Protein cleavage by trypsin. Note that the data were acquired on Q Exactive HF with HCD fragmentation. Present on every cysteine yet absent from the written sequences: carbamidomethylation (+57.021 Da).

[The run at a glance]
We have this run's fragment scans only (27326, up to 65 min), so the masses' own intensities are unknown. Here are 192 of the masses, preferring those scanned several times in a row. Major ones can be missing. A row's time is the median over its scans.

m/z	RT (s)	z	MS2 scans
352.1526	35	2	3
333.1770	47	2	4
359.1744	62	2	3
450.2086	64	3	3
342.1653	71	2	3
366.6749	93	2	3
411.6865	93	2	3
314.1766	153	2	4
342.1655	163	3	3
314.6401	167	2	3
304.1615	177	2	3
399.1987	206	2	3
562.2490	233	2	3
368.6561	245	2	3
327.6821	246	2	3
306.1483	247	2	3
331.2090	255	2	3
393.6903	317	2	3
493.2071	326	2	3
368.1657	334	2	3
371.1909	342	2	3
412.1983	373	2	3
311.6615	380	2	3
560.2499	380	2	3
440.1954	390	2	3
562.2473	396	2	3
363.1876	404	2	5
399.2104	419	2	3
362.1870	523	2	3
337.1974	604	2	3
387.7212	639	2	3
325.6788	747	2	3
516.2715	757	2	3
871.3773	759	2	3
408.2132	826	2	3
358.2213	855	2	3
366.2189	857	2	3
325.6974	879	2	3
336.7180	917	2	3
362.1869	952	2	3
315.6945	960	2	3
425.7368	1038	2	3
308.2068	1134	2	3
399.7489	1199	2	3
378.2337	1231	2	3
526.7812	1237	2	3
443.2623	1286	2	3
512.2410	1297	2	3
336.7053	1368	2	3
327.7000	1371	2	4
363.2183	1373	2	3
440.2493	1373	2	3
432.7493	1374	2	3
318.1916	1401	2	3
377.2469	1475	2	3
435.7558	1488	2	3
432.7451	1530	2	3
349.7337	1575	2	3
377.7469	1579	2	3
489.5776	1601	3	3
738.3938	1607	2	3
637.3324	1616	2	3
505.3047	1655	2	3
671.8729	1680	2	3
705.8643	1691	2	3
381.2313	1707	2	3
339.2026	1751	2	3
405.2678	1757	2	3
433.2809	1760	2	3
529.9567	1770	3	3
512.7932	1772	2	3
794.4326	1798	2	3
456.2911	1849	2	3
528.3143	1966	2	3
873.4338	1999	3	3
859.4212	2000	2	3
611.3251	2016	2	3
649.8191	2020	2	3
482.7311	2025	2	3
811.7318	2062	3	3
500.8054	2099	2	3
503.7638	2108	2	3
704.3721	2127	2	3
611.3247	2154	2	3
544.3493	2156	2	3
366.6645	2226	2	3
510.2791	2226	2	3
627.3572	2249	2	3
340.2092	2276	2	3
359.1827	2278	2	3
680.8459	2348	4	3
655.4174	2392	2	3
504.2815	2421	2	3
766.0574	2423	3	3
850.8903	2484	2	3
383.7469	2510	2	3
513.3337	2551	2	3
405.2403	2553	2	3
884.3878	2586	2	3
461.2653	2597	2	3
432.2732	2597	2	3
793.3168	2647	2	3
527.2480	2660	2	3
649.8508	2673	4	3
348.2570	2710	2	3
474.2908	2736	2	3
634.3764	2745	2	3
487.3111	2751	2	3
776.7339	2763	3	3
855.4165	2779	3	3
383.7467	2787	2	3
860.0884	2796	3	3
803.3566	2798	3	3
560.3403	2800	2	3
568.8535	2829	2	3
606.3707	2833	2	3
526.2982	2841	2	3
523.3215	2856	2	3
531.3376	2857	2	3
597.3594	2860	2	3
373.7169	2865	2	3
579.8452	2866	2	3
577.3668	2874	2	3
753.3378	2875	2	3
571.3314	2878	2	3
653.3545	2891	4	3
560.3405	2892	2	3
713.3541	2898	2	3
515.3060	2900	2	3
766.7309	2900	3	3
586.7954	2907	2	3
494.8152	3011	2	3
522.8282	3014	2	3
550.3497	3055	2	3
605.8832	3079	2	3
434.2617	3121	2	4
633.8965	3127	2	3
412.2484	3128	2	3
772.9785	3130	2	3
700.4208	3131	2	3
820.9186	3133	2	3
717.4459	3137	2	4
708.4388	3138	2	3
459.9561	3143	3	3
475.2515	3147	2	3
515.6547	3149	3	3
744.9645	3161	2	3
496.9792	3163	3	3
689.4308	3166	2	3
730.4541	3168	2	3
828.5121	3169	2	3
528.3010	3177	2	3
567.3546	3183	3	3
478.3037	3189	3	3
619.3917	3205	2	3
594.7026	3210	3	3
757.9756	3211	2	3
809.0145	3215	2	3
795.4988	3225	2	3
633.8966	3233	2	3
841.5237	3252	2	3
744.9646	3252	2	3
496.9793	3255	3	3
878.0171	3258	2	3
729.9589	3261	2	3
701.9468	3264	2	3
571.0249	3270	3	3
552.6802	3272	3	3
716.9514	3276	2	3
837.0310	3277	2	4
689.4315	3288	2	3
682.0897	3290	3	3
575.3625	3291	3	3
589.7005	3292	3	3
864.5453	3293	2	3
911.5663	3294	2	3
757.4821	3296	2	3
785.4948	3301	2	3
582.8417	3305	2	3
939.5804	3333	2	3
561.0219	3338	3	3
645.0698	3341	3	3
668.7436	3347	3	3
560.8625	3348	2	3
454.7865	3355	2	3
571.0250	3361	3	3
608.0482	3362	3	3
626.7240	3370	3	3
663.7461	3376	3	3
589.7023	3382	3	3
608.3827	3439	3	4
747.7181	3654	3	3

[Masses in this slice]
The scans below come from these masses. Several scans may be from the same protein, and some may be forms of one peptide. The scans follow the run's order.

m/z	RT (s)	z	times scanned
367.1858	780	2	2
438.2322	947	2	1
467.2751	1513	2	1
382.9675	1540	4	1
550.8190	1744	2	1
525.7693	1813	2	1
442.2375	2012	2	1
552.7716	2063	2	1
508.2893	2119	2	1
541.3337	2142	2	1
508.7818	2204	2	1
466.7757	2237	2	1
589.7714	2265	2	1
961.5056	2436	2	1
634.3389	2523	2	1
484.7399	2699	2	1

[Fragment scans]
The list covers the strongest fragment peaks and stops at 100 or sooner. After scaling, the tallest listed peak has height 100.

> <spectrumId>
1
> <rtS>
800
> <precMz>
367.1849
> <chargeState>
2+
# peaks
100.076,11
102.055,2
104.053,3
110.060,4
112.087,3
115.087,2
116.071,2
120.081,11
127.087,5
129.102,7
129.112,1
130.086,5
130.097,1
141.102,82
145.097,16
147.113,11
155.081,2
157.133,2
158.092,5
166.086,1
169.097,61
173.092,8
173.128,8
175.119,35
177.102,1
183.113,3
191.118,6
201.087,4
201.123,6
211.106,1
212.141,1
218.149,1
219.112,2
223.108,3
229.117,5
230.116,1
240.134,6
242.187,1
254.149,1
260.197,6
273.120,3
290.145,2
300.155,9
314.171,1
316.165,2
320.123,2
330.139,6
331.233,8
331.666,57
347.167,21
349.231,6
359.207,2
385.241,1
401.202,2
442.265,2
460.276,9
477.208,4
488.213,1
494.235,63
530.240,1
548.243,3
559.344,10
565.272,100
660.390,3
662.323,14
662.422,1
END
Peak labels:
immonium R-NH3	112.09
immonium F	120.08
immonium R	129.11
a2+	141.10
y1-NH3+	158.09
b2+	169.10
y1+	175.12
int AF-CO	191.12
a3+	212.14
int AF	219.11
b3+	240.13
y2-NH3+	273.12
y2+	290.15
int PAF	316.17
int FGD	320.12
y3-NH3+	330.14
y6++	331.67
y3+	347.17
y4-NH3+	477.21
int PAFGD	488.21
y4+	494.24
y5-NH3+	548.24
y5+	565.27
y6+	662.32
Match: APAFGDR, probability 99%

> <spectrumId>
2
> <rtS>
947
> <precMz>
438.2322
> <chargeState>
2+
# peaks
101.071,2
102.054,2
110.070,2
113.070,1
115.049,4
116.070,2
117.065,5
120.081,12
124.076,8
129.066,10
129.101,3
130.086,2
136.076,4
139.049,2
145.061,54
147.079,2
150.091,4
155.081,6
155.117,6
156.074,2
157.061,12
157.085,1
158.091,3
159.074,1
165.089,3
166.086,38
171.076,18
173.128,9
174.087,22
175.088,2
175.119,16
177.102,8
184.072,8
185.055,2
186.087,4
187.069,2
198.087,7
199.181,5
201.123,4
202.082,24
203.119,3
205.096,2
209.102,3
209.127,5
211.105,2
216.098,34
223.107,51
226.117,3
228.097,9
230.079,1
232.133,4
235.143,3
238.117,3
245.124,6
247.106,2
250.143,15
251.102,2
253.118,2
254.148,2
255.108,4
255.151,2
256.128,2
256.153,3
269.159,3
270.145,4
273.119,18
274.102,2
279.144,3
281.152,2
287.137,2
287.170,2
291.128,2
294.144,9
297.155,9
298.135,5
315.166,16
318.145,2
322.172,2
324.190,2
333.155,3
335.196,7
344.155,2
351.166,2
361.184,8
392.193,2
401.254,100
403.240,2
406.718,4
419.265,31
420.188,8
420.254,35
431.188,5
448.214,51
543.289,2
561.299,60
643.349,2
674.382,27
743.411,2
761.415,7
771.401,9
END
Peak labels:
immonium E	102.05
y1-NH3+	158.09
a2+	174.09
a2+ iso1	175.09
y1+	175.12
b2-H2O+	184.07
b2-NH3+	185.06
b2+	202.08
y4-NH3++	216.10
int SGE	274.10
y5++	281.15
y2-NH3+	287.14
a3+	287.17
b3-H2O+	297.16
b3+	315.17
y3-NH3+	344.16
y3+	361.18
y4-NH3+	431.19
y4+	448.21
y5-H2O+	543.29
y5+	561.30
y6+	674.38
y7-H2O+	743.41
y7+	761.42
Match: NSLISGER, probability 99%

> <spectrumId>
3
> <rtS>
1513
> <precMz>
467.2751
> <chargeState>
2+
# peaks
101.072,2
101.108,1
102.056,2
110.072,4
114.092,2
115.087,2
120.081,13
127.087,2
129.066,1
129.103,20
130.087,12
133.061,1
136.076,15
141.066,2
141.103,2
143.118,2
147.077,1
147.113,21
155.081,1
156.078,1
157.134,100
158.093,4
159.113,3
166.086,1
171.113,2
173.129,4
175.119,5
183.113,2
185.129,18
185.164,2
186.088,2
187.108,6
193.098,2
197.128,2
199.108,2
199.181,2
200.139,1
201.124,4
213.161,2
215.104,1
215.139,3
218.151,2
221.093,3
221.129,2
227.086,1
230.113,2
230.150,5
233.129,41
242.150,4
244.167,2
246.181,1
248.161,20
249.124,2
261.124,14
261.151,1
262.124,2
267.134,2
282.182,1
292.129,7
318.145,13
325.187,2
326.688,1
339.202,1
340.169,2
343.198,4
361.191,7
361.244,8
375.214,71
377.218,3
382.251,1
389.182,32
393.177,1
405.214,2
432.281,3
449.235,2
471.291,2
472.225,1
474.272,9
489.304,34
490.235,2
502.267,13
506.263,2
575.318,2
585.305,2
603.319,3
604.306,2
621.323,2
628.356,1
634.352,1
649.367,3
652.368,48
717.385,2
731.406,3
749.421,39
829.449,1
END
Peak labels:
int GA-CO	101.07
immonium K	101.11
int GA	129.07
y1-H2O+	129.10
y1-NH3+	130.09
immonium Y	136.08
y1+	147.11
a2+	157.13
b2+	185.13
int YG-CO	193.10
int IT-H2O	197.13
int IT	215.14
int YG	221.09
y2-H2O+	230.15
int PY-CO	233.13
int GAI	242.15
y2+	248.16
int PY	261.12
b3+	282.18
int YGA	292.13
int PYG	318.15
y6++	326.69
int GAIT	343.20
y3+	361.24
y7++	375.21
int PYGA	389.18
int YGAI	405.21
y4+	432.28
y5-H2O+	471.29
a5+	474.27
y5+	489.30
b5+	502.27
int PYGAIT	603.32
y6-H2O+	634.35
y6+	652.37
y7-H2O+	731.41
y7+	749.42
Match: AIPYGAITK, probability 99%

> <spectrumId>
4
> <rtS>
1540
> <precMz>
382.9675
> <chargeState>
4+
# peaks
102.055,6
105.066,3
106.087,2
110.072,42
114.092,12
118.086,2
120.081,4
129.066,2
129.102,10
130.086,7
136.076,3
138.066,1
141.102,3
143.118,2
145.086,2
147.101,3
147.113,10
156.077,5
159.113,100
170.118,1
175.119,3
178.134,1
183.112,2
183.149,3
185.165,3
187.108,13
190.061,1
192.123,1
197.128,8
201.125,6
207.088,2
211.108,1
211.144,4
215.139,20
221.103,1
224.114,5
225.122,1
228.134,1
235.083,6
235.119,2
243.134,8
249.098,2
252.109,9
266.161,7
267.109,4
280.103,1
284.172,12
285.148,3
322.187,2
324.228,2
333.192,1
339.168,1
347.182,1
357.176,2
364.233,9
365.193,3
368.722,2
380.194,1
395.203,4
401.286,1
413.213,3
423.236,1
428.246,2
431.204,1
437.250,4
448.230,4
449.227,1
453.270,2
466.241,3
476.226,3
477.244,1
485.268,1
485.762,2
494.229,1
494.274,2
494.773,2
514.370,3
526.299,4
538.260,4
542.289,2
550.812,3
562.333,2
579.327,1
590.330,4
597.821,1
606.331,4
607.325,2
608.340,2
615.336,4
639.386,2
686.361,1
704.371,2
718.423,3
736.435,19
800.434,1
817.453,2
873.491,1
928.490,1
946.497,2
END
Peak labels:
immonium E	102.06
immonium H	110.07
y1-H2O+	129.10
y1-NH3+	130.09
y1+	147.11
a2+	159.11
int PL-CO	183.15
b2+	187.11
int PL	211.14
int IE-CO	215.14
int NH-CO	224.11
int IE-H2O	225.12
int IN	228.13
int HP	235.12
int IE	243.13
int EH-H2O	249.10
int NH	252.11
y2-H2O+	266.16
int EH	267.11
y2+	284.17
int PLI	324.23
int EIN-H2O	339.17
int EIN	357.18
int INH	365.19
y6++	368.72
int IEH	380.19
y3-H2O+	395.20
y3+	413.21
y7-H2O++	428.25
y7++	437.25
int PLIE	453.27
y8-H2O++	485.27
y8-NH3++	485.76
y8++	494.27
y8++ iso1	494.77
y4+	526.30
y9++	550.81
int PLIEH	590.33
y10-H2O++	606.33
y10++	615.34
y5+	639.39
y6-H2O+	718.42
y6+	736.44
y7+	873.49
Match: SVIEINHPLIEHK, probability 99%

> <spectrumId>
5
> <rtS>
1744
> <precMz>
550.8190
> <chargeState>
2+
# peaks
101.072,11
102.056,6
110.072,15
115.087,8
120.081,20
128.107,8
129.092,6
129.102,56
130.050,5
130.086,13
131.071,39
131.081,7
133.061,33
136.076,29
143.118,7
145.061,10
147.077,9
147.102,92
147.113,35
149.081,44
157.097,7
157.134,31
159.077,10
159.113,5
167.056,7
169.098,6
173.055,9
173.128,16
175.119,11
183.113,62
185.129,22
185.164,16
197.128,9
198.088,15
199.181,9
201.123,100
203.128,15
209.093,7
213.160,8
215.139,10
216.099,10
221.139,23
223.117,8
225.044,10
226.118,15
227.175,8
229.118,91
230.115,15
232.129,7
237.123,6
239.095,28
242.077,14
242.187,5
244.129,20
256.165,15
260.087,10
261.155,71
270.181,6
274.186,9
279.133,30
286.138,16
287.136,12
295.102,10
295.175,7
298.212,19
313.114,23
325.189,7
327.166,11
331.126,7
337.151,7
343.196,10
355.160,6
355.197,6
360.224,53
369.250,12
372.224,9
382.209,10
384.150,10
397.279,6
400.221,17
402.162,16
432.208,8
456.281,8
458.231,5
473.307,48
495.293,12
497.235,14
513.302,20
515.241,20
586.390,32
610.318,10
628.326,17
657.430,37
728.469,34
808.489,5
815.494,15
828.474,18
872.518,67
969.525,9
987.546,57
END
Peak labels:
y1-H2O+	129.10
y1-NH3+	130.09
int SA-CO	131.08
int GS	145.06
y1+	147.11
int AL-CO	157.13
int SA	159.08
int DG	173.06
int AL	185.13
int LV-CO	185.16
int GSA-H2O	198.09
int LL-CO	199.18
a2+	201.12
int LV	213.16
int GSA	216.10
int LL	227.18
b2+	229.12
int SAA	230.12
int DGS-H2O	242.08
y2-NH3+	244.13
int AAL	256.17
int DGS	260.09
y2+	261.16
b3+	286.14
int GSAA	287.14
int ALL	298.21
int DGSA	331.13
y3-NH3+	343.20
b4-H2O+	355.16
y3+	360.22
int AALL	369.25
int ALLV	397.28
y4-NH3+	456.28
y4+	473.31
b6-H2O+	497.24
b6+	515.24
y5+	586.39
b7-H2O+	610.32
b7+	628.33
y6+	657.43
y7+	728.47
y8+	815.49
y9+	872.52
y10-H2O+	969.53
y10+	987.55
Match: LDGSAALLVNK, probability 99%

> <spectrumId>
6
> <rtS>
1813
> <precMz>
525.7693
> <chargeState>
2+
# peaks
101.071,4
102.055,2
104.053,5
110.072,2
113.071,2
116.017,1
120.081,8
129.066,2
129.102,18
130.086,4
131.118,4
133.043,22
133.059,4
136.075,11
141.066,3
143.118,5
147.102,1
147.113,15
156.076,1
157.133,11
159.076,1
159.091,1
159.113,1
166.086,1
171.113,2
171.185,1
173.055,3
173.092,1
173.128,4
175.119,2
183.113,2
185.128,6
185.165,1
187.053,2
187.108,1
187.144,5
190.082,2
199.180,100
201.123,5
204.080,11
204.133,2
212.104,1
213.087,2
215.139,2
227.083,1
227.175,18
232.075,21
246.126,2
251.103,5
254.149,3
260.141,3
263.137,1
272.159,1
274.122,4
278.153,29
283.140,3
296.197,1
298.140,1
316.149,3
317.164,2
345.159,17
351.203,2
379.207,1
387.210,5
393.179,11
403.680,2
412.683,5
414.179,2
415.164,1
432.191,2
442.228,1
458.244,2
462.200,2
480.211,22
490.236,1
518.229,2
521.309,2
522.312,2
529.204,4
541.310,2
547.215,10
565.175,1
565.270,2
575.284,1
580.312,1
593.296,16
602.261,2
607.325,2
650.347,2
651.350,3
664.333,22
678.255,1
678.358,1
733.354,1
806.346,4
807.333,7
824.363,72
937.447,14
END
Peak labels:
immonium M	104.05
y1-H2O+	129.10
y1-NH3+	130.09
immonium C(cam)	133.04
y1+	147.11
int AL-CO	157.13
int LS-CO	173.13
int LS-H2O	183.11
int AL	185.13
a2+	199.18
int LS	201.12
int CA-CO	204.08
b2+	227.18
int CA	232.08
int IC-CO	246.13
int ALS-H2O	254.15
y2-H2O+	260.14
int ALS	272.16
int IC	274.12
y2+	278.15
int LSD-H2O	298.14
int LSD	316.15
int ICA	345.16
b3+	387.21
y3+	393.18
y7-H2O++	403.68
y7++	412.68
int CALS	432.19
b4+	458.24
y4-H2O+	462.20
y4+	480.21
y5-H2O+	575.28
y5+	593.30
y6+	664.33
y7-H2O+	806.35
y7-NH3+	807.33
y7+	824.36
y8+	937.45
Match: IICALSDMK, probability 99%

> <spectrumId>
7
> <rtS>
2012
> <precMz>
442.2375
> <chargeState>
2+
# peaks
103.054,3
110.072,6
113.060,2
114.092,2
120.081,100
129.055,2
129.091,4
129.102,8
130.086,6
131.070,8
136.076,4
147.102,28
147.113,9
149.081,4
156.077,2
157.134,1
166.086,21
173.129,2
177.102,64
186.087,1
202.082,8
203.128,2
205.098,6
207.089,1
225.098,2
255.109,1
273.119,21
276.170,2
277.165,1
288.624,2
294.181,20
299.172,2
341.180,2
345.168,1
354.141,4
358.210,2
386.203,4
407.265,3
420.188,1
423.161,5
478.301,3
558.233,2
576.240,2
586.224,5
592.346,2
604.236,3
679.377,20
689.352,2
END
Peak labels:
immonium F	120.08
y1-H2O+	129.10
y1-NH3+	130.09
y1+	147.11
a2+	177.10
int NA	186.09
int SN	202.08
b2+	205.10
int SNA-H2O	255.11
int SNA	273.12
y2-H2O+	276.17
y2+	294.18
int NAI	299.17
int SNAI	386.20
y3+	407.27
int FSNA	420.19
y4+	478.30
y5+	592.35
y6+	679.38
Match: GFSNAIFK, probability 99%

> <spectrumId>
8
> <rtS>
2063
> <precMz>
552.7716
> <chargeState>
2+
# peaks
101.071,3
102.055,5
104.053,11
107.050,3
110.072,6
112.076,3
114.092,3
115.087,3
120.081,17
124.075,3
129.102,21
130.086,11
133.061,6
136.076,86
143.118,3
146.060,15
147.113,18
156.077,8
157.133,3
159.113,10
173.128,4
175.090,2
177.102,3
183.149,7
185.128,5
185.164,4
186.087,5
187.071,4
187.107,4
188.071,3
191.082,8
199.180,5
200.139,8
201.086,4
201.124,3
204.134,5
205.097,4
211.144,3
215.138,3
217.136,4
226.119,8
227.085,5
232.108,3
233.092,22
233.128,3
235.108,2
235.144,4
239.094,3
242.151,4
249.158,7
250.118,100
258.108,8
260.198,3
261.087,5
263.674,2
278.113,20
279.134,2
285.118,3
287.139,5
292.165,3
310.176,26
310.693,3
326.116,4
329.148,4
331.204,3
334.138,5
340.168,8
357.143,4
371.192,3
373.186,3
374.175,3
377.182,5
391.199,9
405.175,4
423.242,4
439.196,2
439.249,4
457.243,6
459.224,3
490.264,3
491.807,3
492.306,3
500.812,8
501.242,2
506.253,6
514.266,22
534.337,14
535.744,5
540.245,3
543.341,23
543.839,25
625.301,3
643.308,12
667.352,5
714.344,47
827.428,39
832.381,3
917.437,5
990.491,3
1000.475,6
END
Peak labels:
immonium E	102.06
immonium F	120.08
y1-H2O+	129.10
y1-NH3+	130.09
immonium Y	136.08
y1+	147.11
int LA-CO	157.13
int GF-CO	177.10
int LA	185.13
int EG	187.07
int AE	201.09
int GF	205.10
a2+	250.12
int AEG	258.11
b2-NH3+	261.09
b2+	278.11
y2-H2O+	292.17
y2+	310.18
int EGF	334.14
int LAEG	371.19
b3-H2O+	373.19
b3-NH3+	374.18
b3+	391.20
int AEGF	405.18
y3+	457.24
y4+	514.27
y5-H2O+	625.30
y5+	643.31
y6+	714.34
y7+	827.43
y8+	990.49
Match: NYLAEGFYK, probability 99%

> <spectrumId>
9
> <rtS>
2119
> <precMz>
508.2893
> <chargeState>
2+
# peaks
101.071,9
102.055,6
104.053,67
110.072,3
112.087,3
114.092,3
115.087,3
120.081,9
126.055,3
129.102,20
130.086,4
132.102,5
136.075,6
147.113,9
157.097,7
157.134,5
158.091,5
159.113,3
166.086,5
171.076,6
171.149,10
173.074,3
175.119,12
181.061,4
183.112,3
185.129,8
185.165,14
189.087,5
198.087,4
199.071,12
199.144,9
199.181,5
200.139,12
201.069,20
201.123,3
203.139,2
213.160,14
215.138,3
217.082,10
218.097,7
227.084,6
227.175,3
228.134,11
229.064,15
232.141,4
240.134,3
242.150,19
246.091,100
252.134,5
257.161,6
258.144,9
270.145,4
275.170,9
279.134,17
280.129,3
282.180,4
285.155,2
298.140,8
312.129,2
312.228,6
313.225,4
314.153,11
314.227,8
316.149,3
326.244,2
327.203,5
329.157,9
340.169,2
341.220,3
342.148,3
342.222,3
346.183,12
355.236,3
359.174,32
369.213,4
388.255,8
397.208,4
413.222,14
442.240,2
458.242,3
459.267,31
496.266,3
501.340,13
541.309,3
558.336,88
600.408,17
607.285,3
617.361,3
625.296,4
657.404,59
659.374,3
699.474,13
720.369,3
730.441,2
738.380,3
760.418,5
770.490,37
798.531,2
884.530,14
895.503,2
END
Peak labels:
immonium M	104.05
immonium R-NH3	112.09
y1-NH3+	158.09
int VV-CO	171.15
y1+	175.12
int LV-CO	185.17
int VV	199.14
int NL-CO	200.14
int LV	213.16
a2+	218.10
int NL	228.13
b2-NH3+	229.06
y2+	232.14
b2+	246.09
int LNG	285.16
int LVV	312.23
int NLV	327.20
y3-NH3+	329.16
b3-NH3+	342.15
y3+	346.18
b3+	359.17
y4-NH3+	442.24
b4+	458.24
y4+	459.27
y5-NH3+	541.31
y5+	558.34
y6+	657.40
y7+	770.49
y8+	884.53
Match: MNLVVLNGR, probability 99%

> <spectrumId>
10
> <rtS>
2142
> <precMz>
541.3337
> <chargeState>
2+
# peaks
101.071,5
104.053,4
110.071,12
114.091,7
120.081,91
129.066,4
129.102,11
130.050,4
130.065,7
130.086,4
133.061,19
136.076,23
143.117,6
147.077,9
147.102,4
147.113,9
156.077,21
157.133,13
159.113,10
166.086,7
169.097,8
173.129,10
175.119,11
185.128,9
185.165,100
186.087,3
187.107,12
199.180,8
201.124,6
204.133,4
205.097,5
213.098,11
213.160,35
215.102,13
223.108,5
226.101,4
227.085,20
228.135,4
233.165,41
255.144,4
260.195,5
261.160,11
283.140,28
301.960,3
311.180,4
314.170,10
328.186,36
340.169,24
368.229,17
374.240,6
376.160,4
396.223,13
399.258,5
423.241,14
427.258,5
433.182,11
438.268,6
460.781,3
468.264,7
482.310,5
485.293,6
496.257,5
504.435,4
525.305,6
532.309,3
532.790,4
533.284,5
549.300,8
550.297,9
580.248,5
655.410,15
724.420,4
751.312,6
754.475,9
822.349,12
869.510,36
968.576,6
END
Peak labels:
y1-H2O+	129.10
y1-NH3+	130.09
y1+	147.11
a2+	185.17
b2+	213.16
y2+	260.20
int PAN	283.14
int VDV	314.17
b3+	328.19
y3+	374.24
int IPAN	396.22
a4+	399.26
b4+	427.26
y5-NH3+	525.31
y6+	655.41
y7+	754.48
y8+	869.51
y9+	968.58
Match: IVDVIPANIK, probability 99%

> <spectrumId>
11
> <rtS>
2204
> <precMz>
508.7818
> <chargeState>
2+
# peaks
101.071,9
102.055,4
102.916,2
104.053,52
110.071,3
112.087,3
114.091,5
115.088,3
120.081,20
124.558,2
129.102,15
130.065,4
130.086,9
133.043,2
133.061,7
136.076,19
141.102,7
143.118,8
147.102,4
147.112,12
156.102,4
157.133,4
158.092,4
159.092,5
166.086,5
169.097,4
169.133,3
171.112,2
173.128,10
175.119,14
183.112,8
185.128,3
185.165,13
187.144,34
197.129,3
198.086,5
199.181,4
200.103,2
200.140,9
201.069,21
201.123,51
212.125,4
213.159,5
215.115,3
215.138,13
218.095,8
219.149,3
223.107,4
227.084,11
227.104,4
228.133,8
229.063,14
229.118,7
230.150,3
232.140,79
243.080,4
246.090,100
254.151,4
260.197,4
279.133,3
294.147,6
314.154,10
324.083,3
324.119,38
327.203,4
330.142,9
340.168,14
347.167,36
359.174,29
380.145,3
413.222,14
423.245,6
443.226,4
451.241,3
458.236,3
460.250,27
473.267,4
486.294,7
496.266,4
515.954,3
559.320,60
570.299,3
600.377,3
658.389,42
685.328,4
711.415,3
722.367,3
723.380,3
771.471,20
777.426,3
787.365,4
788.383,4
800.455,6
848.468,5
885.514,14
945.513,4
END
Compared with scan 9, this peptide measures about 0.98 Da heavier. The peaks in common include that scan's b2+, b3+, y1+ and y2+. Shifted by that mass: that scan's y3+ to 347.17, y4+ to 460.25, y5+ to 559.32, y6+ to 658.39, y7+ to 771.47.
Peak labels:
immonium M	104.05
immonium R-NH3	112.09
y1-NH3+	158.09
y1+	175.12
int LV-CO	185.17
int NL-CO	200.14
int LN(deam)-CO	201.12
int LV	213.16
y2-NH3+	215.12
a2+	218.10
int NL	228.13
b2-NH3+	229.06
int LN(deam)	229.12
y2+	232.14
b2+	246.09
int NLV	327.20
y3-NH3+	330.14
y3+	347.17
b3+	359.17
y4-NH3+	443.23
y4+	460.25
y5+	559.32
y6+	658.39
y7+	771.47
y8+	885.51
Match: MNLVVLN(deam)GR, probability 99%

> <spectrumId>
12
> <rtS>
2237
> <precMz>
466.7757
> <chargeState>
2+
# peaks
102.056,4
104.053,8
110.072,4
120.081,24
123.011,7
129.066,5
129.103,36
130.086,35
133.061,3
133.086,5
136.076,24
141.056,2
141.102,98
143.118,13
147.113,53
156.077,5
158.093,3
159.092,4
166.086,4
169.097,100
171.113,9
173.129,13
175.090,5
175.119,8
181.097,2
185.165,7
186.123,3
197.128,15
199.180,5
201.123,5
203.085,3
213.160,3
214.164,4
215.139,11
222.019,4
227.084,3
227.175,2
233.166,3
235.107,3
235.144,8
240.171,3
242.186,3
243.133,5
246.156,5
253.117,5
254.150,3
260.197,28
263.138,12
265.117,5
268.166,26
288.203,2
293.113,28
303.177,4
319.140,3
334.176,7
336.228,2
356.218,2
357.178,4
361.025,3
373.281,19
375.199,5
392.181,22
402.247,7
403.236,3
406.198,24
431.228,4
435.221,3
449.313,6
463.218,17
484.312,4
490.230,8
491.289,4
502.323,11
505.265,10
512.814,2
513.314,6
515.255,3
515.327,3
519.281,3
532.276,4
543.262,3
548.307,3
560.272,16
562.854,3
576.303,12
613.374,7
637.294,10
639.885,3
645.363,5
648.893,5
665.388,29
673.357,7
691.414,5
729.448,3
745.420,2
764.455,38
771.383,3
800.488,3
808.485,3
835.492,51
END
Peak labels:
immonium E	102.06
y1-H2O+	129.10
y1-NH3+	130.09
immonium Y	136.08
a2+	141.10
int AV-CO	143.12
y1+	147.11
b2+	169.10
int AV	171.11
int LL-CO	199.18
int EL-CO	215.14
int LL	227.18
int VY-CO	235.14
a3+	240.17
y2-H2O+	242.19
int EL	243.13
y2+	260.20
int VY	263.14
int YE-CO	265.12
b3+	268.17
int YE	293.11
int AVY	334.18
int ELL	356.22
y3+	373.28
int VYE	392.18
a4+	403.24
int YEL	406.20
b4+	431.23
int AVYE	463.22
y4-H2O+	484.31
y4+	502.32
int VYEL	505.27
int YELL	519.28
a5+	532.28
b5+	560.27
a6+	645.36
y5+	665.39
b6+	673.36
y6+	764.46
y7+	835.49
Match: PAVYELLK, probability 99%

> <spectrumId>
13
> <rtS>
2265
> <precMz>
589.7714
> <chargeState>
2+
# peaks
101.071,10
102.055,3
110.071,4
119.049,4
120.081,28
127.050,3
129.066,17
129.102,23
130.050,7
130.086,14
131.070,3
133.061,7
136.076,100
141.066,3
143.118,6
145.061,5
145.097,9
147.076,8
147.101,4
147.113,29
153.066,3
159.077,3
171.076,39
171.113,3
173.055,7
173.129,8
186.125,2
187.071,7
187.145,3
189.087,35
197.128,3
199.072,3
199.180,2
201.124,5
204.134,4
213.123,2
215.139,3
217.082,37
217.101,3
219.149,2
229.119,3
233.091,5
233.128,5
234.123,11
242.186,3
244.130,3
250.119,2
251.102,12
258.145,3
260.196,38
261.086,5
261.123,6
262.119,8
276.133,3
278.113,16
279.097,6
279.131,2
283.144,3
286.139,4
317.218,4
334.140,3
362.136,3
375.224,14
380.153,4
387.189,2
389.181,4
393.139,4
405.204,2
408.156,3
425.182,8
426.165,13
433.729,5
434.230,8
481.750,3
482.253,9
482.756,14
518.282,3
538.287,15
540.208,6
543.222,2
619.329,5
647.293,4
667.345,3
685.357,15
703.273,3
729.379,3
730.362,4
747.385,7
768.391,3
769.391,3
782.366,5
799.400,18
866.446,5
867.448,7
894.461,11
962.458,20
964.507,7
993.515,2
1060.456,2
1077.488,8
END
Peak labels:
immonium F	120.08
y1-H2O+	129.10
y1-NH3+	130.09
immonium Y	136.08
y1+	147.11
a2+	189.09
b2-H2O+	199.07
int DL-CO	201.12
b2+	217.08
int DL	229.12
int NF-CO	234.12
y2-H2O+	242.19
int YN-CO	250.12
int DY-CO	251.10
y2+	260.20
int NF	262.12
int YN	278.11
int DY	279.10
b3-H2O+	362.14
y3+	375.22
int DYN	393.14
int YNF	425.18
int FYD	426.17
y4+	538.29
int DYNF	540.21
y5-H2O+	667.35
y5+	685.36
y6-NH3+	782.37
y6+	799.40
y7+	962.46
y8-NH3+	1060.46
y8+	1077.49
Match: TDYNFYDLK, probability 99%

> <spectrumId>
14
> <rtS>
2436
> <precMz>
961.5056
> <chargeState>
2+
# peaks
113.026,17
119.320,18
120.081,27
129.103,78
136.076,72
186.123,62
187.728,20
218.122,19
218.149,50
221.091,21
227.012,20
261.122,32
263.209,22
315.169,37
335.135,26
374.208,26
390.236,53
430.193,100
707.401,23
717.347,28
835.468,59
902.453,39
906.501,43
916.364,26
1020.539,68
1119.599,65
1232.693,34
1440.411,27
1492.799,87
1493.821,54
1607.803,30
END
Peak labels:
immonium F	120.08
y1-H2O+	129.10
immonium Y	136.08
b2+	186.12
y2+	218.15
int PY	261.12
b3+	315.17
int PYL	374.21
y4+	390.24
b4+	430.19
y7+	707.40
y9+	835.47
b8+	902.45
y10+	906.50
y11+	1020.54
y12+	1119.60
y13+	1232.69
y15+	1492.80
Match: GKEDPYLVNAGAGFITAAK, probability 99%

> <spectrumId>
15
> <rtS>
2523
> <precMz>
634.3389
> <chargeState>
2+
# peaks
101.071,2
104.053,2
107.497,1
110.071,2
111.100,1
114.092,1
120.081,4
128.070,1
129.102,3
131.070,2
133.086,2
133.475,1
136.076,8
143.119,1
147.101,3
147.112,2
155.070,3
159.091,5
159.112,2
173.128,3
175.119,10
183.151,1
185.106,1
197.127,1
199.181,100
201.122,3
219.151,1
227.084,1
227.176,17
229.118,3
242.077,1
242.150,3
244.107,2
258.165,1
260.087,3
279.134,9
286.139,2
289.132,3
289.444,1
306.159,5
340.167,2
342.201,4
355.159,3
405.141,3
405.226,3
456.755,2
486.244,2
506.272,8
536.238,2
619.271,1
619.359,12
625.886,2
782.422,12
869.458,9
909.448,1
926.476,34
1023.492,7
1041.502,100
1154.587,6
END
Peak labels:
immonium M	104.05
immonium Y	136.08
int TV-CO	173.13
y1+	175.12
a2+	199.18
int TV	201.12
b2+	227.18
int ID	229.12
int DGS-H2O	242.08
int DGS	260.09
int IDG	286.14
y2-NH3+	289.13
y2+	306.16
b3+	342.20
y3+	405.23
y4+	506.27
y5+	619.36
y6+	782.42
y7+	869.46
y8-NH3+	909.45
y8+	926.48
y9-H2O+	1023.49
y9+	1041.50
y10+	1154.59
Match: LIDGSYLTVMR, probability 99%

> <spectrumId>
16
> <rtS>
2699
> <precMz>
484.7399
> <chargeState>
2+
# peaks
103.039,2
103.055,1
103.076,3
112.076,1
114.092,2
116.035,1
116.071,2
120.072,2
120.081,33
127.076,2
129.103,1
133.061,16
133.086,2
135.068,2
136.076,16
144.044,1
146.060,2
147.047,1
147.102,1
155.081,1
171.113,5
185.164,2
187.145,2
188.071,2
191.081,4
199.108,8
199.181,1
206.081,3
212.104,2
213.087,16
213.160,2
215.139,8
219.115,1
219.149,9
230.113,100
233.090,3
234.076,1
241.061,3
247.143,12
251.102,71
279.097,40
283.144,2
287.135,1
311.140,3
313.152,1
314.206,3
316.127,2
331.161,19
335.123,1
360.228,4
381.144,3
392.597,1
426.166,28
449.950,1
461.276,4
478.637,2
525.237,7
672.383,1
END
Peak labels:
y1-NH3+	116.04
immonium F	120.08
y1+	133.06
immonium Y	136.08
int TP-CO	171.11
int VI-CO	185.16
int IT-CO	187.15
int TP	199.11
y2-H2O+	212.10
y2-NH3+	213.09
int VI	213.16
int IT	215.14
int FV-CO	219.15
y2+	230.11
int FV	247.14
a2+	251.10
b2+	279.10
int YF-CO	283.14
int YF	311.14
y3-H2O+	313.15
int VIT	314.21
y3+	331.16
int FVI	360.23
b3+	426.17
int FVIT	461.28
b4+	525.24
Match: DYFVITPN, probability 98%

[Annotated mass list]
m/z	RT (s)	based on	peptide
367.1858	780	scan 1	APAFGDR
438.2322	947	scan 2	NSLISGER
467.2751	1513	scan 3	AIPYGAITK
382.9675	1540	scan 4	SVIEINHPLIEHK
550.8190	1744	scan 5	LDGSAALLVNK
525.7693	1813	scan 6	IICALSDMK
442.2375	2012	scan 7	GFSNAIFK
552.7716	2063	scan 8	NYLAEGFYK
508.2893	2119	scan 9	MNLVVLNGR
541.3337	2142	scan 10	IVDVIPANIK
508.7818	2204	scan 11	MNLVVLN(deam)GR
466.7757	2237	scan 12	PAVYELLK
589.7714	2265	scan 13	TDYNFYDLK
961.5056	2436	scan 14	GKEDPYLVNAGAGFITAAK
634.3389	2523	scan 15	LIDGSYLTVMR
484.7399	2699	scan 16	DYFVITPN